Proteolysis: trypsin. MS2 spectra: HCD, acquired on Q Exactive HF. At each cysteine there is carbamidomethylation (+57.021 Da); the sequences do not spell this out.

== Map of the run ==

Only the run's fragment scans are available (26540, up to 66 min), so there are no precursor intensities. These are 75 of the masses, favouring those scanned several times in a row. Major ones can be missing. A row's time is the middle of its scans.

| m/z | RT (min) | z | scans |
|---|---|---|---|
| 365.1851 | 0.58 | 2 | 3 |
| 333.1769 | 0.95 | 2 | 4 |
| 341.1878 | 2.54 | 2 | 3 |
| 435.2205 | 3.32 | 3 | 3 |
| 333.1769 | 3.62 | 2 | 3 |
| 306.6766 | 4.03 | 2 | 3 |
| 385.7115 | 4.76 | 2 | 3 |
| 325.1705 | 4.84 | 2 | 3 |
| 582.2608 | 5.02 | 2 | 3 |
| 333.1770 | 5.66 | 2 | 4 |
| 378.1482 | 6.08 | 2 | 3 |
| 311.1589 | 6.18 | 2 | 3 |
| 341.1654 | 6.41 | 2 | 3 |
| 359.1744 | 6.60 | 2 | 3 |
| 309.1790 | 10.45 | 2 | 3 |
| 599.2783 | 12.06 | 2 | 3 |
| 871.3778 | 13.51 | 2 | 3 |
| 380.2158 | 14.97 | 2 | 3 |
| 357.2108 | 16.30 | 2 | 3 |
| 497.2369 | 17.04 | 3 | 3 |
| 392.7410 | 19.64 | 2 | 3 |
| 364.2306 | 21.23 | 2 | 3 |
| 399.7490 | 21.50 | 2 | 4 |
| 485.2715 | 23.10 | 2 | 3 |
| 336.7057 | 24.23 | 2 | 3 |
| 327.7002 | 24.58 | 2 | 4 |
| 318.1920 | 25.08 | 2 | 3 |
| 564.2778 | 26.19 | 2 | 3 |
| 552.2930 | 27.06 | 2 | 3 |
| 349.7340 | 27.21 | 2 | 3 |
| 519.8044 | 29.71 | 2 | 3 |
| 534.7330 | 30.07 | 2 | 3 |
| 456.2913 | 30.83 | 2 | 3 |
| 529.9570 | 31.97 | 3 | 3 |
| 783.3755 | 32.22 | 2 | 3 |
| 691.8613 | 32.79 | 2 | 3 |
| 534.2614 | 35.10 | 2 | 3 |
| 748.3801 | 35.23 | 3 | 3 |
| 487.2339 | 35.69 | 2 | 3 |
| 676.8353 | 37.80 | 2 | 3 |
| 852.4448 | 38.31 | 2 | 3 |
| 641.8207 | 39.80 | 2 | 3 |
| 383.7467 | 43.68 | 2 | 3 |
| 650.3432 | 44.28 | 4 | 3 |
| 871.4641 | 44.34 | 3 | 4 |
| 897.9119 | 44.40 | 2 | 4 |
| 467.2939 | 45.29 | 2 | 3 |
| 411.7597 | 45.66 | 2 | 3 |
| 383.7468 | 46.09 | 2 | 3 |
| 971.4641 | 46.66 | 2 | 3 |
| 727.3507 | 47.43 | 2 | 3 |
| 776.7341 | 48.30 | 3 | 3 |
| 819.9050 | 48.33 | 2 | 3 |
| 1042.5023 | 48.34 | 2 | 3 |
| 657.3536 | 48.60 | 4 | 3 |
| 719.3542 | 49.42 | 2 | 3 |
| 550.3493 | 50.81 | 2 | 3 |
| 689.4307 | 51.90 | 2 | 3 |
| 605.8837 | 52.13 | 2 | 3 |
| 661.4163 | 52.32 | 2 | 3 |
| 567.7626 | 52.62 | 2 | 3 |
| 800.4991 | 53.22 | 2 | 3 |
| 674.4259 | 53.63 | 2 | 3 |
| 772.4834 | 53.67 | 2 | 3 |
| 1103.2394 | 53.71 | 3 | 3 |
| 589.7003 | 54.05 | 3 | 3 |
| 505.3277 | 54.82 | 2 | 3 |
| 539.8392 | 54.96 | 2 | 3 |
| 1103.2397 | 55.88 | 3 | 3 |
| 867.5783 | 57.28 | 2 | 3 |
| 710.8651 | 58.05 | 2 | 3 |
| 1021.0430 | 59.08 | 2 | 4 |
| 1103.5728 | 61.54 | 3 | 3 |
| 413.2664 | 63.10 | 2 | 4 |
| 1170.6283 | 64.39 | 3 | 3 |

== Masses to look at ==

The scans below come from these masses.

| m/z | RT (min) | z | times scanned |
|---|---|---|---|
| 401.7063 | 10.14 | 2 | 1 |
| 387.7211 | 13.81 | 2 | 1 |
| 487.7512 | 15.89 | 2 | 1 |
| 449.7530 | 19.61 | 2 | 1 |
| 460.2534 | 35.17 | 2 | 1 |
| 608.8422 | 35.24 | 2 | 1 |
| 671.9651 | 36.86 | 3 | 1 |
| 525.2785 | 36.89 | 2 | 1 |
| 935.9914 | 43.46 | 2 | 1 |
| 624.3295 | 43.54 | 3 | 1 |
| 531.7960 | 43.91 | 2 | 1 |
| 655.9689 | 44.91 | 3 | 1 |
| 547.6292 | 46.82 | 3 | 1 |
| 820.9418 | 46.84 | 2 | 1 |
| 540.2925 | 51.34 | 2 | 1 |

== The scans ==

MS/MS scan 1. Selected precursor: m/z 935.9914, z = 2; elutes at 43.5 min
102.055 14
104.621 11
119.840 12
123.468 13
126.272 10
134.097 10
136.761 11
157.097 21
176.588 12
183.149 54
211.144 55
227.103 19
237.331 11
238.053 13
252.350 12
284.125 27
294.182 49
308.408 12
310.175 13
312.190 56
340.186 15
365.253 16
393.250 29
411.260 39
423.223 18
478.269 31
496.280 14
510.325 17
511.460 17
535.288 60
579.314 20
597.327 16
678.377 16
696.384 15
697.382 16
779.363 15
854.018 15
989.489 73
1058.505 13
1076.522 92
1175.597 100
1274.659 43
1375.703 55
Peak annotations: 310.175 -> y_2 +YK; 478.269 -> y_4 +PA; 535.288 -> y_5 +G; 779.363 -> y_7 +ED; 989.489 -> y_9 +PI; 1076.522 -> y_10 +S; 1175.597 -> y_11 +V; 1274.659 -> y_12 +V; 1375.703 -> y_13 +T; 157.097 -> b_2 +VG; 496.280 -> b_5 +EPL; 597.327 -> b_6 +T; 696.384 -> b_7 +V; 1058.505 -> y_10-H2O; 579.314 -> b_6-H2O; 678.377 -> b_7-H2O; 183.149 -> internal PL-CO; 211.144 -> internal PL; 227.103 -> internal EP; 284.125 -> internal GEP; 294.182 -> internal PLT-H2O; 312.190 -> internal PLT; 340.186 -> internal EPL; 411.260 -> internal PLTV; 510.325 -> internal PLTVV; 102.055 -> immonium E
Matches:
- VGEPLTVVSPIEDGPAYK: firm, 99%

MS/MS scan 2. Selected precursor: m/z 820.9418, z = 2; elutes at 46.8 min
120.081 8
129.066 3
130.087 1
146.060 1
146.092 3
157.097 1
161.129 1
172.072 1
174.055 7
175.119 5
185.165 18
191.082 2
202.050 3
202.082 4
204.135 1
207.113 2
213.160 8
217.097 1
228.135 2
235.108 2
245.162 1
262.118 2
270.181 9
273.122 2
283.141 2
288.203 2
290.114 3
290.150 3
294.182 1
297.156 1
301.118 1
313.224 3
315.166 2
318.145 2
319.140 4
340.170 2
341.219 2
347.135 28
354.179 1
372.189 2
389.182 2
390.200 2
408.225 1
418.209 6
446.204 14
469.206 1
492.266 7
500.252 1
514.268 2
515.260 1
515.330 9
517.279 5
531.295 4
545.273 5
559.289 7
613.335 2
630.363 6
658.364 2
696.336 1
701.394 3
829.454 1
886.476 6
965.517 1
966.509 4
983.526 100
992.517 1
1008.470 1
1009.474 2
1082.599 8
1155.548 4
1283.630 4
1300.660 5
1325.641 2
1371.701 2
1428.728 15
Peak annotations: 175.119 -> y_1 +R; 288.203 -> y_2 +L; 515.330 -> y_4 +NL; 630.363 -> y_5 +D; 701.394 -> y_6 +A; 829.454 -> y_7 +Q; 886.476 -> y_8 +G; 983.526 -> y_9 +P; 492.266 -> y_9++; 1082.599 -> y_10 +V; 1300.660 -> y_11 +W(+31.99); 1371.701 -> y_12 +A; 1428.728 -> y_13 +G; 213.160 -> b_2 +IV; 270.181 -> b_3 +G; 341.219 -> b_4 +A; 559.289 -> b_5 +W(+31.99); 658.364 -> b_6 +V; 613.335 -> y_5-NH3; 965.517 -> y_9-H2O; 966.509 -> y_9-NH3; 1283.630 -> y_11-NH3; 185.165 -> a_2; 313.224 -> a_4; 531.295 -> a_5; 129.066 -> internal GA; 157.097 -> internal VG; 228.135 -> internal NL; 262.118 -> internal AW(+31.99)-CO; 283.141 -> internal PGQ; 290.114 -> internal AW(+31.99); 290.150 -> internal W(+31.99)V-CO; 318.145 -> internal W(+31.99)V; 347.135 -> internal GAW(+31.99); 354.179 -> internal PGQA; 389.182 -> internal AW(+31.99)V; 446.204 -> internal VGAW(+31.99); 469.206 -> internal PGQAD
Matches:
- IVGAW(+31.99)VPGQADNLLR: good, 90%

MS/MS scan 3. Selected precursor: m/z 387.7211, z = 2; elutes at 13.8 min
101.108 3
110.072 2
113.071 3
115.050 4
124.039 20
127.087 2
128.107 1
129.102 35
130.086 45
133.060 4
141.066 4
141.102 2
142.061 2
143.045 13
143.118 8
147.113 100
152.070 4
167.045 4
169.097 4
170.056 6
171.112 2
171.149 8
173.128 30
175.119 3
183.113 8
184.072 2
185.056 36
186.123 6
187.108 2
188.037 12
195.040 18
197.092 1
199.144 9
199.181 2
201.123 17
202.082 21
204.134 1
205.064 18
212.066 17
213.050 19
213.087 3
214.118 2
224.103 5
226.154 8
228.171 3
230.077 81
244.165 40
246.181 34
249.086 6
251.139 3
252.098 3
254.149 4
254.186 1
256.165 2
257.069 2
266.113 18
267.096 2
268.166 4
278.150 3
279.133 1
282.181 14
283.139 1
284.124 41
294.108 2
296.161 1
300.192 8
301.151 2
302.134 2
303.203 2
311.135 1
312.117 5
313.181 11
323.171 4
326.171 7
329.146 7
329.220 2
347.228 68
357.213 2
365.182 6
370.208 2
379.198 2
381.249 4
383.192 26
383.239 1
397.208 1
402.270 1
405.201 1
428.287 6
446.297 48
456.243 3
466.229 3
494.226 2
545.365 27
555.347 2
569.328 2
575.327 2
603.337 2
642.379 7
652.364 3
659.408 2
Peak annotations: 147.113 -> y_1 +K; 246.181 -> y_2 +V; 347.228 -> y_3 +T; 446.297 -> y_4 +V; 545.365 -> y_5 +V; 659.408 -> y_6 +N; 230.077 -> b_2 +DN; 329.146 -> b_3 +V; 129.102 -> y_1-H2O; 130.086 -> y_1-NH3; 228.171 -> y_2-H2O; 329.220 -> y_3-H2O; 428.287 -> y_4-H2O; 642.379 -> y_6-NH3; 212.066 -> b_2-H2O; 213.050 -> b_2-NH3; 311.135 -> b_3-H2O; 312.117 -> b_3-NH3; 202.082 -> a_2; 301.151 -> a_3; 171.149 -> internal VV-CO; 173.128 -> internal VT-CO; 183.113 -> internal VT-H2O; 186.123 -> internal NV-CO; 199.144 -> internal VV; 201.123 -> internal VT; 214.118 -> internal NV; 282.181 -> internal VVT-H2O; 300.192 -> internal VVT; 101.108 -> immonium K
Matches:
- DNVVTVK: firm, 99%

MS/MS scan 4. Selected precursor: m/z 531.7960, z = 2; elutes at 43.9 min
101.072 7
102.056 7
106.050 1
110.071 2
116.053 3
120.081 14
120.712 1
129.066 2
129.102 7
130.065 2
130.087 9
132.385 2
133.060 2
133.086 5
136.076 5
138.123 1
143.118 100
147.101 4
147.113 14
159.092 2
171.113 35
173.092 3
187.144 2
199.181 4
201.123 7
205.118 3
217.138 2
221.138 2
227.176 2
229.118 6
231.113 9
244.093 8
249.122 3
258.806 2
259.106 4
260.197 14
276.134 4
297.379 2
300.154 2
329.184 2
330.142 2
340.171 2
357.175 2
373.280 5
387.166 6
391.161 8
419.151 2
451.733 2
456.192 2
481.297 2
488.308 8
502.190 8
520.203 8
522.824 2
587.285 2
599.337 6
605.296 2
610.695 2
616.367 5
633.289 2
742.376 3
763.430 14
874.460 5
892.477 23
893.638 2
Peak annotations: 147.113 -> y_1 +K; 260.197 -> y_2 +I; 373.280 -> y_3 +L; 763.430 -> y_6 +NFE; 892.477 -> y_7 +E; 171.113 -> b_2 +GI; 300.154 -> b_3 +E; 129.102 -> y_1-H2O; 130.087 -> y_1-NH3; 874.460 -> y_7-H2O; 143.118 -> a_2; 199.181 -> internal LI-CO; 227.176 -> internal LI; 244.093 -> internal EN; 357.175 -> internal IEN; 391.161 -> internal ENF; 520.203 -> internal ENFE; 102.056 -> immonium E; 120.081 -> immonium F
Matches:
- GIENFELIK: tentative, 45%
- GIENFELLK: tentative, 45%
- GIEFNELIK: speculative, 5%

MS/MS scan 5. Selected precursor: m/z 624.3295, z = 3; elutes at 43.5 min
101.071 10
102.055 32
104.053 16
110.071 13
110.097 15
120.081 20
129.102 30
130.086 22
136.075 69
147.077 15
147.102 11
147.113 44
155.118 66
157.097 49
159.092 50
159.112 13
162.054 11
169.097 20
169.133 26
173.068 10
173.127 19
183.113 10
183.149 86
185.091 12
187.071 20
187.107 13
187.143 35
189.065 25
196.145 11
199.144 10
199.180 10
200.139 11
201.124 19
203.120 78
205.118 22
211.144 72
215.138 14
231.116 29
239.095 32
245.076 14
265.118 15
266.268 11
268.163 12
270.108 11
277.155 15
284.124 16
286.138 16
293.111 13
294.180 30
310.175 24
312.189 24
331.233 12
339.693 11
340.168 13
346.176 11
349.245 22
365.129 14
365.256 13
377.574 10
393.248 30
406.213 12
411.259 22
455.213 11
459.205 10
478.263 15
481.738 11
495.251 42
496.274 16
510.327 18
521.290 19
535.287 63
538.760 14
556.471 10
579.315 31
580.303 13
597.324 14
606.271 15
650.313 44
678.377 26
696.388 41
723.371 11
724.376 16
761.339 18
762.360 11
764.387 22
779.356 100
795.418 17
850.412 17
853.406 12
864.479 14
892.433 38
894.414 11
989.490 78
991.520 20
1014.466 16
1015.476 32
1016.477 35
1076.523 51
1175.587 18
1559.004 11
Same neutral mass as scan 1, at another charge and at about the same time. The peaks in common include that scan's b_7, y_2, y_4, y_5, y_7, y_9, y_10 and y_11.
Peak annotations: 147.113 -> y_1 +K; 310.175 -> y_2 +Y; 478.263 -> y_4 +PA; 535.287 -> y_5 +G; 650.313 -> y_6 +D; 779.356 -> y_7 +E; 892.433 -> y_8 +I; 989.490 -> y_9 +P; 495.251 -> y_9++; 1076.523 -> y_10 +S; 538.760 -> y_10++; 1175.587 -> y_11 +V; 157.097 -> b_2 +VG; 286.138 -> b_3 +E; 496.274 -> b_5 +PL; 597.324 -> b_6 +T; 696.388 -> b_7 +V; 130.086 -> y_1-NH3; 147.077 -> y_2-NH3++; 761.339 -> y_7-H2O; 579.315 -> b_6-H2O; 678.377 -> b_7-H2O; 864.479 -> b_9-H2O; 129.102 -> a_2; 270.108 -> internal DGP; 284.124 -> internal GEP; 294.180 -> internal PLT-H2O; 312.189 -> internal PLT; 411.259 -> internal PLTV; 455.213 -> internal PIED; 510.327 -> internal PLTVV; 102.055 -> immonium E; 136.075 -> immonium Y
Matches:
- VGEPLTVVSPIEDGPAYK: firm, 99%

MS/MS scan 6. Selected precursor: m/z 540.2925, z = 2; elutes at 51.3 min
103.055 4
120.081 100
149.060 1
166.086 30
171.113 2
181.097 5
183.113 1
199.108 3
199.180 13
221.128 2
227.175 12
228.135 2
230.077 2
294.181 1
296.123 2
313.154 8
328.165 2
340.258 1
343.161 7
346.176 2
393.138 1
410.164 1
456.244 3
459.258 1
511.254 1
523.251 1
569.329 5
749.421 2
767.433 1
Peak annotations: 166.086 -> y_1 +F; 313.154 -> y_2 +F; 511.254 -> y_4 +PT; 227.175 -> b_2 +IL; 340.258 -> b_3 +L; 569.329 -> b_5 +ND; 767.433 -> b_7 +PT; 749.421 -> b_7-H2O; 199.180 -> a_2; 171.113 -> internal PT-CO; 181.097 -> internal PT-H2O; 199.108 -> internal PT; 228.135 -> internal LN; 230.077 -> internal ND; 328.165 -> internal PTF-H2O; 343.161 -> internal LND; 346.176 -> internal PTF; 456.244 -> internal LLND; 120.081 -> immonium F
Matches:
- ILLNDPTFF: firm, 99%

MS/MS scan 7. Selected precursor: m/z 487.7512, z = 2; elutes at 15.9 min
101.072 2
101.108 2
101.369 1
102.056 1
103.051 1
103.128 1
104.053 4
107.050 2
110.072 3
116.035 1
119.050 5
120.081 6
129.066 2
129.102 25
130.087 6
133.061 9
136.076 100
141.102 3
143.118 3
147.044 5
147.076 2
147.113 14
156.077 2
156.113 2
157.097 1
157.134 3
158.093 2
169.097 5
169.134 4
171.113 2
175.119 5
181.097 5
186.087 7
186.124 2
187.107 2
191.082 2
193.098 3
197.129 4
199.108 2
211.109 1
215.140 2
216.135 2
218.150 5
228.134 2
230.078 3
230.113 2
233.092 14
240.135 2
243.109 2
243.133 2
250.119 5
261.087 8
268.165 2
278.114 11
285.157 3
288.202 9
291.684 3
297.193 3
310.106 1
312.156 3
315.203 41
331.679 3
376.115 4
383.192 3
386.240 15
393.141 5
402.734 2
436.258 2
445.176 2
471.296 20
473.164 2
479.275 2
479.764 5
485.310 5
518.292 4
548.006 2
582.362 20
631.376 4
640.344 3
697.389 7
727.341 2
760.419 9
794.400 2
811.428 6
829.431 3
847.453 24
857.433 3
Peak annotations: 147.113 -> y_1 +K; 218.150 -> y_2 +A; 315.203 -> y_3 +P; 386.240 -> y_4 +A; 485.310 -> y_5 +V; 582.362 -> y_6 +P; 291.684 -> y_6++; 697.389 -> y_7 +D; 811.428 -> y_8 +N; 278.114 -> b_2 +YN; 393.141 -> b_3 +D; 129.102 -> y_1-H2O; 130.087 -> y_1-NH3; 297.193 -> y_3-H2O; 794.400 -> y_8-NH3; 261.087 -> b_2-NH3; 376.115 -> b_3-NH3; 473.164 -> b_4-NH3; 250.119 -> a_2; 141.102 -> internal AP-CO; 143.118 -> internal VA-CO; 169.097 -> internal AP; 169.134 -> internal PV-CO; 171.113 -> internal VA; 197.129 -> internal PV; 230.078 -> internal ND; 240.135 -> internal APA; 268.165 -> internal PVA; 312.156 -> internal DPV; 383.192 -> internal DPVA; 436.258 -> internal PVAPA; 101.108 -> immonium K; 136.076 -> immonium Y
Matches:
- YNDPVAPAK: firm, 99%

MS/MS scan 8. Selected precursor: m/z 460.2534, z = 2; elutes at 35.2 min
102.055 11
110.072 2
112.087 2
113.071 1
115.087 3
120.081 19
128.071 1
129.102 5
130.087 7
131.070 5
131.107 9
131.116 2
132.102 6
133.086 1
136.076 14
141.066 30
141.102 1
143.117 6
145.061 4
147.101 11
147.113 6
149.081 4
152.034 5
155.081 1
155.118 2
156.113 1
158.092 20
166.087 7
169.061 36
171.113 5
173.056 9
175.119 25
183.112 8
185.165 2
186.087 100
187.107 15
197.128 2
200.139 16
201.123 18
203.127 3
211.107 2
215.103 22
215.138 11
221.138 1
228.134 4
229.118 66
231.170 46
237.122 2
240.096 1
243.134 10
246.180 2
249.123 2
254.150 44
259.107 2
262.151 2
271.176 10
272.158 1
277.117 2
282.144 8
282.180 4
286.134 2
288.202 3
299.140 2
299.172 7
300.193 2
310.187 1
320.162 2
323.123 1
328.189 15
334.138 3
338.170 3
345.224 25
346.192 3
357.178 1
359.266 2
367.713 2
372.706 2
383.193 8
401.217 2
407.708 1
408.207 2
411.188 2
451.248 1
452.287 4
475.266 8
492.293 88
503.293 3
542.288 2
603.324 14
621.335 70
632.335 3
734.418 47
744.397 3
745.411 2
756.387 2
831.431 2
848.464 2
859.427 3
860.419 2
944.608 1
Peak annotations: 175.119 -> y_1 +R; 288.202 -> y_2 +L; 345.224 -> y_3 +G; 492.293 -> y_4 +F; 621.335 -> y_5 +E; 734.418 -> y_6 +I; 367.713 -> y_6++; 848.464 -> y_7 +N; 186.087 -> b_2 +AN; 299.172 -> b_3 +I; 475.266 -> y_4-NH3; 603.324 -> y_5-H2O; 831.431 -> y_7-NH3; 169.061 -> b_2-NH3; 282.144 -> b_3-NH3; 411.188 -> b_4-NH3; 158.092 -> a_2; 271.176 -> a_3; 451.248 -> precursor-H2O++; 143.117 -> internal GL-CO; 171.113 -> internal GL; 200.139 -> internal NI-CO; 215.138 -> internal IE-CO; 228.134 -> internal NI; 243.134 -> internal IE; 249.123 -> internal EF-CO; 259.107 -> internal EF-H2O; 277.117 -> internal EF; 334.138 -> internal EFG; 357.178 -> internal NIE; 102.055 -> immonium E; 112.087 -> immonium R-NH3; 120.081 -> immonium F
Matches:
- ANIEFGLR: firm, 99%

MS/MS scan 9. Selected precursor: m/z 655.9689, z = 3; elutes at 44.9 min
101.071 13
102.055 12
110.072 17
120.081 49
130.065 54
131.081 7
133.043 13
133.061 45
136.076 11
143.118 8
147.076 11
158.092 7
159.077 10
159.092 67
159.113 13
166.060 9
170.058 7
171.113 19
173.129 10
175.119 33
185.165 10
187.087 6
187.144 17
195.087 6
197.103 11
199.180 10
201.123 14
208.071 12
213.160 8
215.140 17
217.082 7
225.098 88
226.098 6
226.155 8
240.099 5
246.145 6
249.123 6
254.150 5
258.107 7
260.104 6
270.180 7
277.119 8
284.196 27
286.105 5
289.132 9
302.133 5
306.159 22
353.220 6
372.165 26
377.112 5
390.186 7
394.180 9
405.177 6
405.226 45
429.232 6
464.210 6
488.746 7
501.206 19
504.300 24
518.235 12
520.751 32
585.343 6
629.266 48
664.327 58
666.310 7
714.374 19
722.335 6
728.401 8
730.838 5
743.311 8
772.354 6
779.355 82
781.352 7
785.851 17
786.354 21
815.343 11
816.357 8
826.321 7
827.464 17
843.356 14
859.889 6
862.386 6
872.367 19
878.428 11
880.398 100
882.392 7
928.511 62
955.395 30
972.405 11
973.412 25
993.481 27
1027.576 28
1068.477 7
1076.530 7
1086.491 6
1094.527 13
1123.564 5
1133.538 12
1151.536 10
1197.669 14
Peak annotations: 175.119 -> y_1 +R; 306.159 -> y_2 +M; 405.226 -> y_3 +V; 504.300 -> y_4 +V; 664.327 -> y_5 +C; 779.355 -> y_6 +D; 390.186 -> y_6++; 880.398 -> y_7 +T; 993.481 -> y_8 +L; 1094.527 -> y_9 +T; 1151.536 -> y_10 +G; 225.098 -> b_2 +SH; 372.165 -> b_3 +F; 501.206 -> b_4 +E; 629.266 -> b_5 +Q; 815.343 -> b_6 +W; 872.367 -> b_7 +G; 973.412 -> b_8 +T; 1086.491 -> b_9 +L; 158.092 -> y_1-NH3; 289.132 -> y_2-NH3; 862.386 -> y_7-H2O; 1076.530 -> y_9-H2O; 1133.538 -> y_10-H2O; 955.395 -> b_8-H2O; 1068.477 -> b_9-H2O; 197.103 -> a_2; 131.081 -> internal GT-CO; 159.077 -> internal GT; 187.144 -> internal TL-CO; 215.140 -> internal TL; 217.082 -> internal TD; 240.099 -> internal EQ-H2O; 249.123 -> internal FE-CO; 258.107 -> internal EQ; 260.104 -> internal CV; 277.119 -> internal FE; 377.112 -> internal TDC; 405.177 -> internal FEQ; 101.071 -> immonium Q; 102.055 -> immonium E; 110.072 -> immonium H; 120.081 -> immonium F; 133.043 -> immonium C(cam); 159.092 -> immonium W
Matches:
- SHFEQWGTLTDCVVMR: firm, 99%

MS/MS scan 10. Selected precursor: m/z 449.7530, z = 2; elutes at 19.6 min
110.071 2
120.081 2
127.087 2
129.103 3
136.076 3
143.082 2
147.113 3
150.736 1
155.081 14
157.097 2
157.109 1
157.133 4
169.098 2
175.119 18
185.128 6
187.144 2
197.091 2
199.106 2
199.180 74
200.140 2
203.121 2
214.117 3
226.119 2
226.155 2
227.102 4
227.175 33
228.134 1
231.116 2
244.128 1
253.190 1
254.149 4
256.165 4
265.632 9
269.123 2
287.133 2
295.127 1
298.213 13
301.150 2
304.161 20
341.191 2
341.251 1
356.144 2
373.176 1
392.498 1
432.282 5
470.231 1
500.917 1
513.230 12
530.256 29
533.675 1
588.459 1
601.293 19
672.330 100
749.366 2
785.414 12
Peak annotations: 175.119 -> y_1 +R; 304.161 -> y_2 +E; 530.256 -> y_4 +PE; 265.632 -> y_4++; 601.293 -> y_5 +A; 301.150 -> y_5++; 672.330 -> y_6 +A; 785.414 -> y_7 +L; 227.175 -> b_2 +LL; 298.213 -> b_3 +A; 157.109 -> y_1-H2O; 287.133 -> y_2-NH3; 513.230 -> y_4-NH3; 199.180 -> a_2; 143.082 -> internal AA; 157.133 -> internal LA-CO; 169.098 -> internal AP; 185.128 -> internal LA; 199.106 -> internal PE-CO; 227.102 -> internal PE; 256.165 -> internal LAA; 356.144 -> internal PEE
Matches:
- LLAAPEER: firm, 99%

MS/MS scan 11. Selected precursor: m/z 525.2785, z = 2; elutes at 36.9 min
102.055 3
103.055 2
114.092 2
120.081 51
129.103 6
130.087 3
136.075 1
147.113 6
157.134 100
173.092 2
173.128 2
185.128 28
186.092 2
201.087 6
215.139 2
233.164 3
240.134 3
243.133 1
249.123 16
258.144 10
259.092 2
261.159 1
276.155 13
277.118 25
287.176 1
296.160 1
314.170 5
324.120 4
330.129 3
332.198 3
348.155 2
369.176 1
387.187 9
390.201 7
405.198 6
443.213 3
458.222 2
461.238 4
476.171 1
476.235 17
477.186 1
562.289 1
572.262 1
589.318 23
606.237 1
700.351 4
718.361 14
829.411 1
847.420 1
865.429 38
Peak annotations: 147.113 -> y_1 +K; 276.155 -> y_2 +E; 405.198 -> y_3 +E; 476.235 -> y_4 +A; 589.318 -> y_5 +I; 718.361 -> y_6 +E; 865.429 -> y_7 +F; 185.128 -> b_2 +AI; 332.198 -> b_3 +F; 461.238 -> b_4 +E; 129.103 -> y_1-H2O; 130.087 -> y_1-NH3; 258.144 -> y_2-H2O; 387.187 -> y_3-H2O; 458.222 -> y_4-H2O; 700.351 -> y_6-H2O; 847.420 -> y_7-H2O; 157.134 -> a_2; 173.092 -> internal AE-CO; 201.087 -> internal AE; 215.139 -> internal EI-CO; 233.164 -> internal IF-CO; 243.133 -> internal EI; 249.123 -> internal FE-CO; 259.092 -> internal EE; 261.159 -> internal IF; 277.118 -> internal FE; 296.160 -> internal EIA-H2O; 314.170 -> internal EIA; 330.129 -> internal AEE; 390.201 -> internal IFE; 443.213 -> internal EIAE; 102.055 -> immonium E; 120.081 -> immonium F
Matches:
- AIFEIAEEK: firm, 99%

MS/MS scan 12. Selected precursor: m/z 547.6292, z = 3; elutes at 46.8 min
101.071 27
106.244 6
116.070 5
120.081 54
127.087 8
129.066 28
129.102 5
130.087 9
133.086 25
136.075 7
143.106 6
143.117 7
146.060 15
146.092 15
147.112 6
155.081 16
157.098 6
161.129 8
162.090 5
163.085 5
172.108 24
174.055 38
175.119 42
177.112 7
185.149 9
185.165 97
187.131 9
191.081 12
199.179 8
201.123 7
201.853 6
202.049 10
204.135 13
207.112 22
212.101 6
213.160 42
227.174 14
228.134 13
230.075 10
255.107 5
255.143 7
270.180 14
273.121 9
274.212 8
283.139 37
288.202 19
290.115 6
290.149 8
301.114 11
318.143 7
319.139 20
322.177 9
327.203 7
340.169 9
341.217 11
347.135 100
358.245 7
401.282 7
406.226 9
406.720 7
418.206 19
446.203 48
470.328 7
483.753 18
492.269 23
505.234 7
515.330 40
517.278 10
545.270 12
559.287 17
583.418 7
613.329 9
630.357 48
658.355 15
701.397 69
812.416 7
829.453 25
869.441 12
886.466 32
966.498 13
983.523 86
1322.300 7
The same neutral mass as scan 2, at another charge and at about the same time. The peaks in common include that scan's y_2, y_4, y_5, y_6, y_7, y_8, y_9 and y_9++.
Peak annotations: 175.119 -> y_1 +R; 288.202 -> y_2 +L; 401.282 -> y_3 +L; 515.330 -> y_4 +N; 630.357 -> y_5 +D; 701.397 -> y_6 +A; 829.453 -> y_7 +Q; 886.466 -> y_8 +G; 983.523 -> y_9 +P; 492.269 -> y_9++; 213.160 -> b_2 +IV; 270.180 -> b_3 +G; 341.217 -> b_4 +A; 559.287 -> b_5 +W(+31.99); 658.355 -> b_6 +V; 613.329 -> y_5-NH3; 406.226 -> y_7-H2O++; 406.720 -> y_7-NH3++; 869.441 -> y_8-NH3; 966.498 -> y_9-NH3; 483.753 -> y_9-NH3++; 185.165 -> a_2; 127.087 -> internal PG-CO; 129.066 -> internal GA; 129.102 -> internal VG-CO; 155.081 -> internal PG; 157.098 -> internal VG; 199.179 -> internal LL-CO; 227.174 -> internal LL; 228.134 -> internal NL; 230.075 -> internal DN; 283.139 -> internal PGQ; 290.115 -> internal AW(+31.99); 290.149 -> internal W(+31.99)V-CO; 301.114 -> internal ADN; 318.143 -> internal W(+31.99)V; 347.135 -> internal GAW(+31.99); 446.203 -> internal VGAW(+31.99); 101.071 -> immonium Q
Matches:
- IVGAW(+31.99)VPGQADNLLR: good, 90%

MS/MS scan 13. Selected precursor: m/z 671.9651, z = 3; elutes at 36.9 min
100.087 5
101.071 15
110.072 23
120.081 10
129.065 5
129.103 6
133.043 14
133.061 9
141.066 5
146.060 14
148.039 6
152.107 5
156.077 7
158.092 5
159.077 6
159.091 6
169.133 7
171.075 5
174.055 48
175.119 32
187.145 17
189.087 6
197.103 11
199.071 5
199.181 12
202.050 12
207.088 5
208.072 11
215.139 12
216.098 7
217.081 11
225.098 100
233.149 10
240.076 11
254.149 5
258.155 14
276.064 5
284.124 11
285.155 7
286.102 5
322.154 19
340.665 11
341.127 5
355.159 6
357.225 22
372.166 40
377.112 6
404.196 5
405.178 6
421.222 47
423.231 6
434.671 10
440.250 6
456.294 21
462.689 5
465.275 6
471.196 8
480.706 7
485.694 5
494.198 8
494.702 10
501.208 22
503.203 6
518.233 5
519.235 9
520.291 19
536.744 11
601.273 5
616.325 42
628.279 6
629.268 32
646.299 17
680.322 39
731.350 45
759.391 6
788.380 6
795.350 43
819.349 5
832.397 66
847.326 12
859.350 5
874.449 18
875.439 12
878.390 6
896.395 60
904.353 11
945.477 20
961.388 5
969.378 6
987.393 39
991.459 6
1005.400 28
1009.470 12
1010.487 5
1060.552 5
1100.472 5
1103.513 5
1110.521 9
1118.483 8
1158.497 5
Against scan 9, this peptide measures about 47.99 Da heavier. Shared peaks include that scan's b_2, b_3, b_4, b_5 and y_1.
Peak annotations: 175.119 -> y_1 +R; 322.154 -> y_2 +M(+15.99); 421.222 -> y_3 +V; 520.291 -> y_4 +V; 680.322 -> y_5 +C; 340.665 -> y_5++; 795.350 -> y_6 +D; 896.395 -> y_7 +T; 1009.470 -> y_8 +L; 1110.521 -> y_9 +T; 225.098 -> b_2 +SH; 372.166 -> b_3 +F; 501.208 -> b_4 +E; 629.268 -> b_5 +Q; 847.326 -> b_6 +W(+31.99); 904.353 -> b_7 +G; 1005.400 -> b_8 +T; 503.203 -> b_8++; 1118.483 -> b_9 +L; 158.092 -> y_1-NH3; 258.155 -> y_2-CH4SO; 357.225 -> y_3-CH4SO; 404.196 -> y_3-NH3; 456.294 -> y_4-CH4SO; 616.325 -> y_5-CH4SO; 731.350 -> y_6-CH4SO; 832.397 -> y_7-CH4SO; 878.390 -> y_7-H2O; 945.477 -> y_8-CH4SO; 991.459 -> y_8-H2O; 207.088 -> b_2-H2O; 987.393 -> b_8-H2O; 494.198 -> b_8-H2O++; 1100.472 -> b_9-H2O; 601.273 -> b_10-H2O++; 197.103 -> a_2; 141.066 -> internal GT-H2O; 159.077 -> internal GT; 187.145 -> internal TL-CO; 189.087 -> internal TD-CO; 199.071 -> internal TD-H2O; 215.139 -> internal TL; 217.081 -> internal TD; 276.064 -> internal DC; 377.112 -> internal TDC; 405.178 -> internal FEQ; 101.071 -> immonium Q; 110.072 -> immonium H; 120.081 -> immonium F; 133.043 -> immonium C(cam); 159.091 -> immonium W; 494.702 -> b_8-H2O++ isotope
Matches:
- SHFEQW(+31.99)GTLTDCVVM(+15.99)R: good, 90%

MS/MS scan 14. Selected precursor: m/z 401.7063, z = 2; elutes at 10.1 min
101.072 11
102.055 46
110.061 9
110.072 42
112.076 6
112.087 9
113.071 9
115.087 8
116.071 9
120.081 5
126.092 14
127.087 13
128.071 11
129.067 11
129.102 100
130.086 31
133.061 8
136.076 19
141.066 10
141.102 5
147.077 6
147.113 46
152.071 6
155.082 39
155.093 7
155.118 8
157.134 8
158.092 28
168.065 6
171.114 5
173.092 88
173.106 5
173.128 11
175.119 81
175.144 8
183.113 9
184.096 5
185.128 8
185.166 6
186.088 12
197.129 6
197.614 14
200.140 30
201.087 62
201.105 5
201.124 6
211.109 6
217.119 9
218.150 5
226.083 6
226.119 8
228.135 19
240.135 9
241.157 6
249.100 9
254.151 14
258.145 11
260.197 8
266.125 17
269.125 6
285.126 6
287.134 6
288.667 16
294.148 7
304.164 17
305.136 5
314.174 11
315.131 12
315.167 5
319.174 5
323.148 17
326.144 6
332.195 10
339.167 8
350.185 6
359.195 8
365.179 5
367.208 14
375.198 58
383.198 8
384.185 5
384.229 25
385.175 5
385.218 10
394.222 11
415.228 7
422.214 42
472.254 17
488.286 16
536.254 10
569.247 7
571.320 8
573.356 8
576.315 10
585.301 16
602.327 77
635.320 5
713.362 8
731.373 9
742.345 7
Peak annotations: 175.119 -> y_1 +R; 304.164 -> y_2 +E; 375.198 -> y_3 +A; 488.286 -> y_4 +I; 602.327 -> y_5 +N; 731.373 -> y_6 +E; 201.087 -> b_2 +AE; 315.131 -> b_3 +N; 158.092 -> y_1-NH3; 585.301 -> y_5-NH3; 713.362 -> y_6-H2O; 173.092 -> a_2; 287.134 -> a_3; 314.174 -> internal IAE; 102.055 -> immonium E; 112.087 -> immonium R-NH3
Matches:
- AENIAER: firm, 99%

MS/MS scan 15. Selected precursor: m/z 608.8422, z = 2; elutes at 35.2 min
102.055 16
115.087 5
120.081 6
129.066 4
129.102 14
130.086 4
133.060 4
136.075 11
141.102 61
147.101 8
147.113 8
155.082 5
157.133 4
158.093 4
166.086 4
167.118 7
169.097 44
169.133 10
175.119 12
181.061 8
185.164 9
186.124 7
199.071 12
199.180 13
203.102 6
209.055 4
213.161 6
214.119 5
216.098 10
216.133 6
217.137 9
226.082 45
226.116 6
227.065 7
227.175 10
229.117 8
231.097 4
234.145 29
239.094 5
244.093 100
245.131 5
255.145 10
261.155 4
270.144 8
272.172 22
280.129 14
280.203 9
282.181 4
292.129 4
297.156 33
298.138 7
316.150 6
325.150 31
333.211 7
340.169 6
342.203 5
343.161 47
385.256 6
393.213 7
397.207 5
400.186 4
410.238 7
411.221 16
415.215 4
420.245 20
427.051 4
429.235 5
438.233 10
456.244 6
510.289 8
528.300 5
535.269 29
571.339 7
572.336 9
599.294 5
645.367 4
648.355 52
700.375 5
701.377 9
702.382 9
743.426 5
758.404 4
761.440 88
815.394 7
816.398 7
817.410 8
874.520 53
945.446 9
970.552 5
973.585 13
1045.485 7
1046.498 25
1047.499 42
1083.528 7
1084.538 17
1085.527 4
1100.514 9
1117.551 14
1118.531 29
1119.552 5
Peak annotations: 147.113 -> y_1 +K; 234.145 -> y_2 +S; 333.211 -> y_3 +V; 420.245 -> y_4 +S; 535.269 -> y_5 +D; 648.355 -> y_6 +I; 761.440 -> y_7 +I; 874.520 -> y_8 +I; 973.585 -> y_9 +V; 244.093 -> b_2 +EN; 343.161 -> b_3 +V; 456.244 -> b_4 +I; 129.102 -> y_1-H2O; 130.086 -> y_1-NH3; 216.133 -> y_2-H2O; 743.426 -> y_7-H2O; 226.082 -> b_2-H2O; 227.065 -> b_2-NH3; 325.150 -> b_3-H2O; 438.233 -> b_4-H2O; 102.055 -> a_1; 216.098 -> a_2; 185.164 -> internal VI-CO; 186.124 -> internal NV-CO; 199.180 -> internal II-CO; 213.161 -> internal VI; 214.119 -> internal NV; 227.175 -> internal II; 229.117 -> internal ID; 298.138 -> internal IDS-H2O; 316.150 -> internal IDS; 342.203 -> internal IID; 415.215 -> internal IDSV; 429.235 -> internal IIDS
Matches:
- ENVIIIDSVSK: firm, 99%

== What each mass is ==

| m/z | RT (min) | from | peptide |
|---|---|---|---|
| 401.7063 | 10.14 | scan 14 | AENIAER |
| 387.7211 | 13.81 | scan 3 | DNVVTVK |
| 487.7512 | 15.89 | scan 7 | YNDPVAPAK |
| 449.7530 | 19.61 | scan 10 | LLAAPEER |
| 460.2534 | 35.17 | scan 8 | ANIEFGLR |
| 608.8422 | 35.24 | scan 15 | ENVIIIDSVSK |
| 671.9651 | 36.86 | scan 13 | SHFEQW(+31.99)GTLTDCVVM(+15.99)R |
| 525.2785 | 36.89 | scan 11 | AIFEIAEEK |
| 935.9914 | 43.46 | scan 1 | VGEPLTVVSPIEDGPAYK |
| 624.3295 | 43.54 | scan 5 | VGEPLTVVSPIEDGPAYK |
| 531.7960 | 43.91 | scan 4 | GIENFELIK (I or L uncertain) |
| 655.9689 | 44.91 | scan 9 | SHFEQWGTLTDCVVMR |
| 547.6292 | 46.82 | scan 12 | IVGAW(+31.99)VPGQADNLLR |
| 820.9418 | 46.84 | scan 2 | IVGAW(+31.99)VPGQADNLLR |
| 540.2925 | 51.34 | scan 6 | ILLNDPTFF |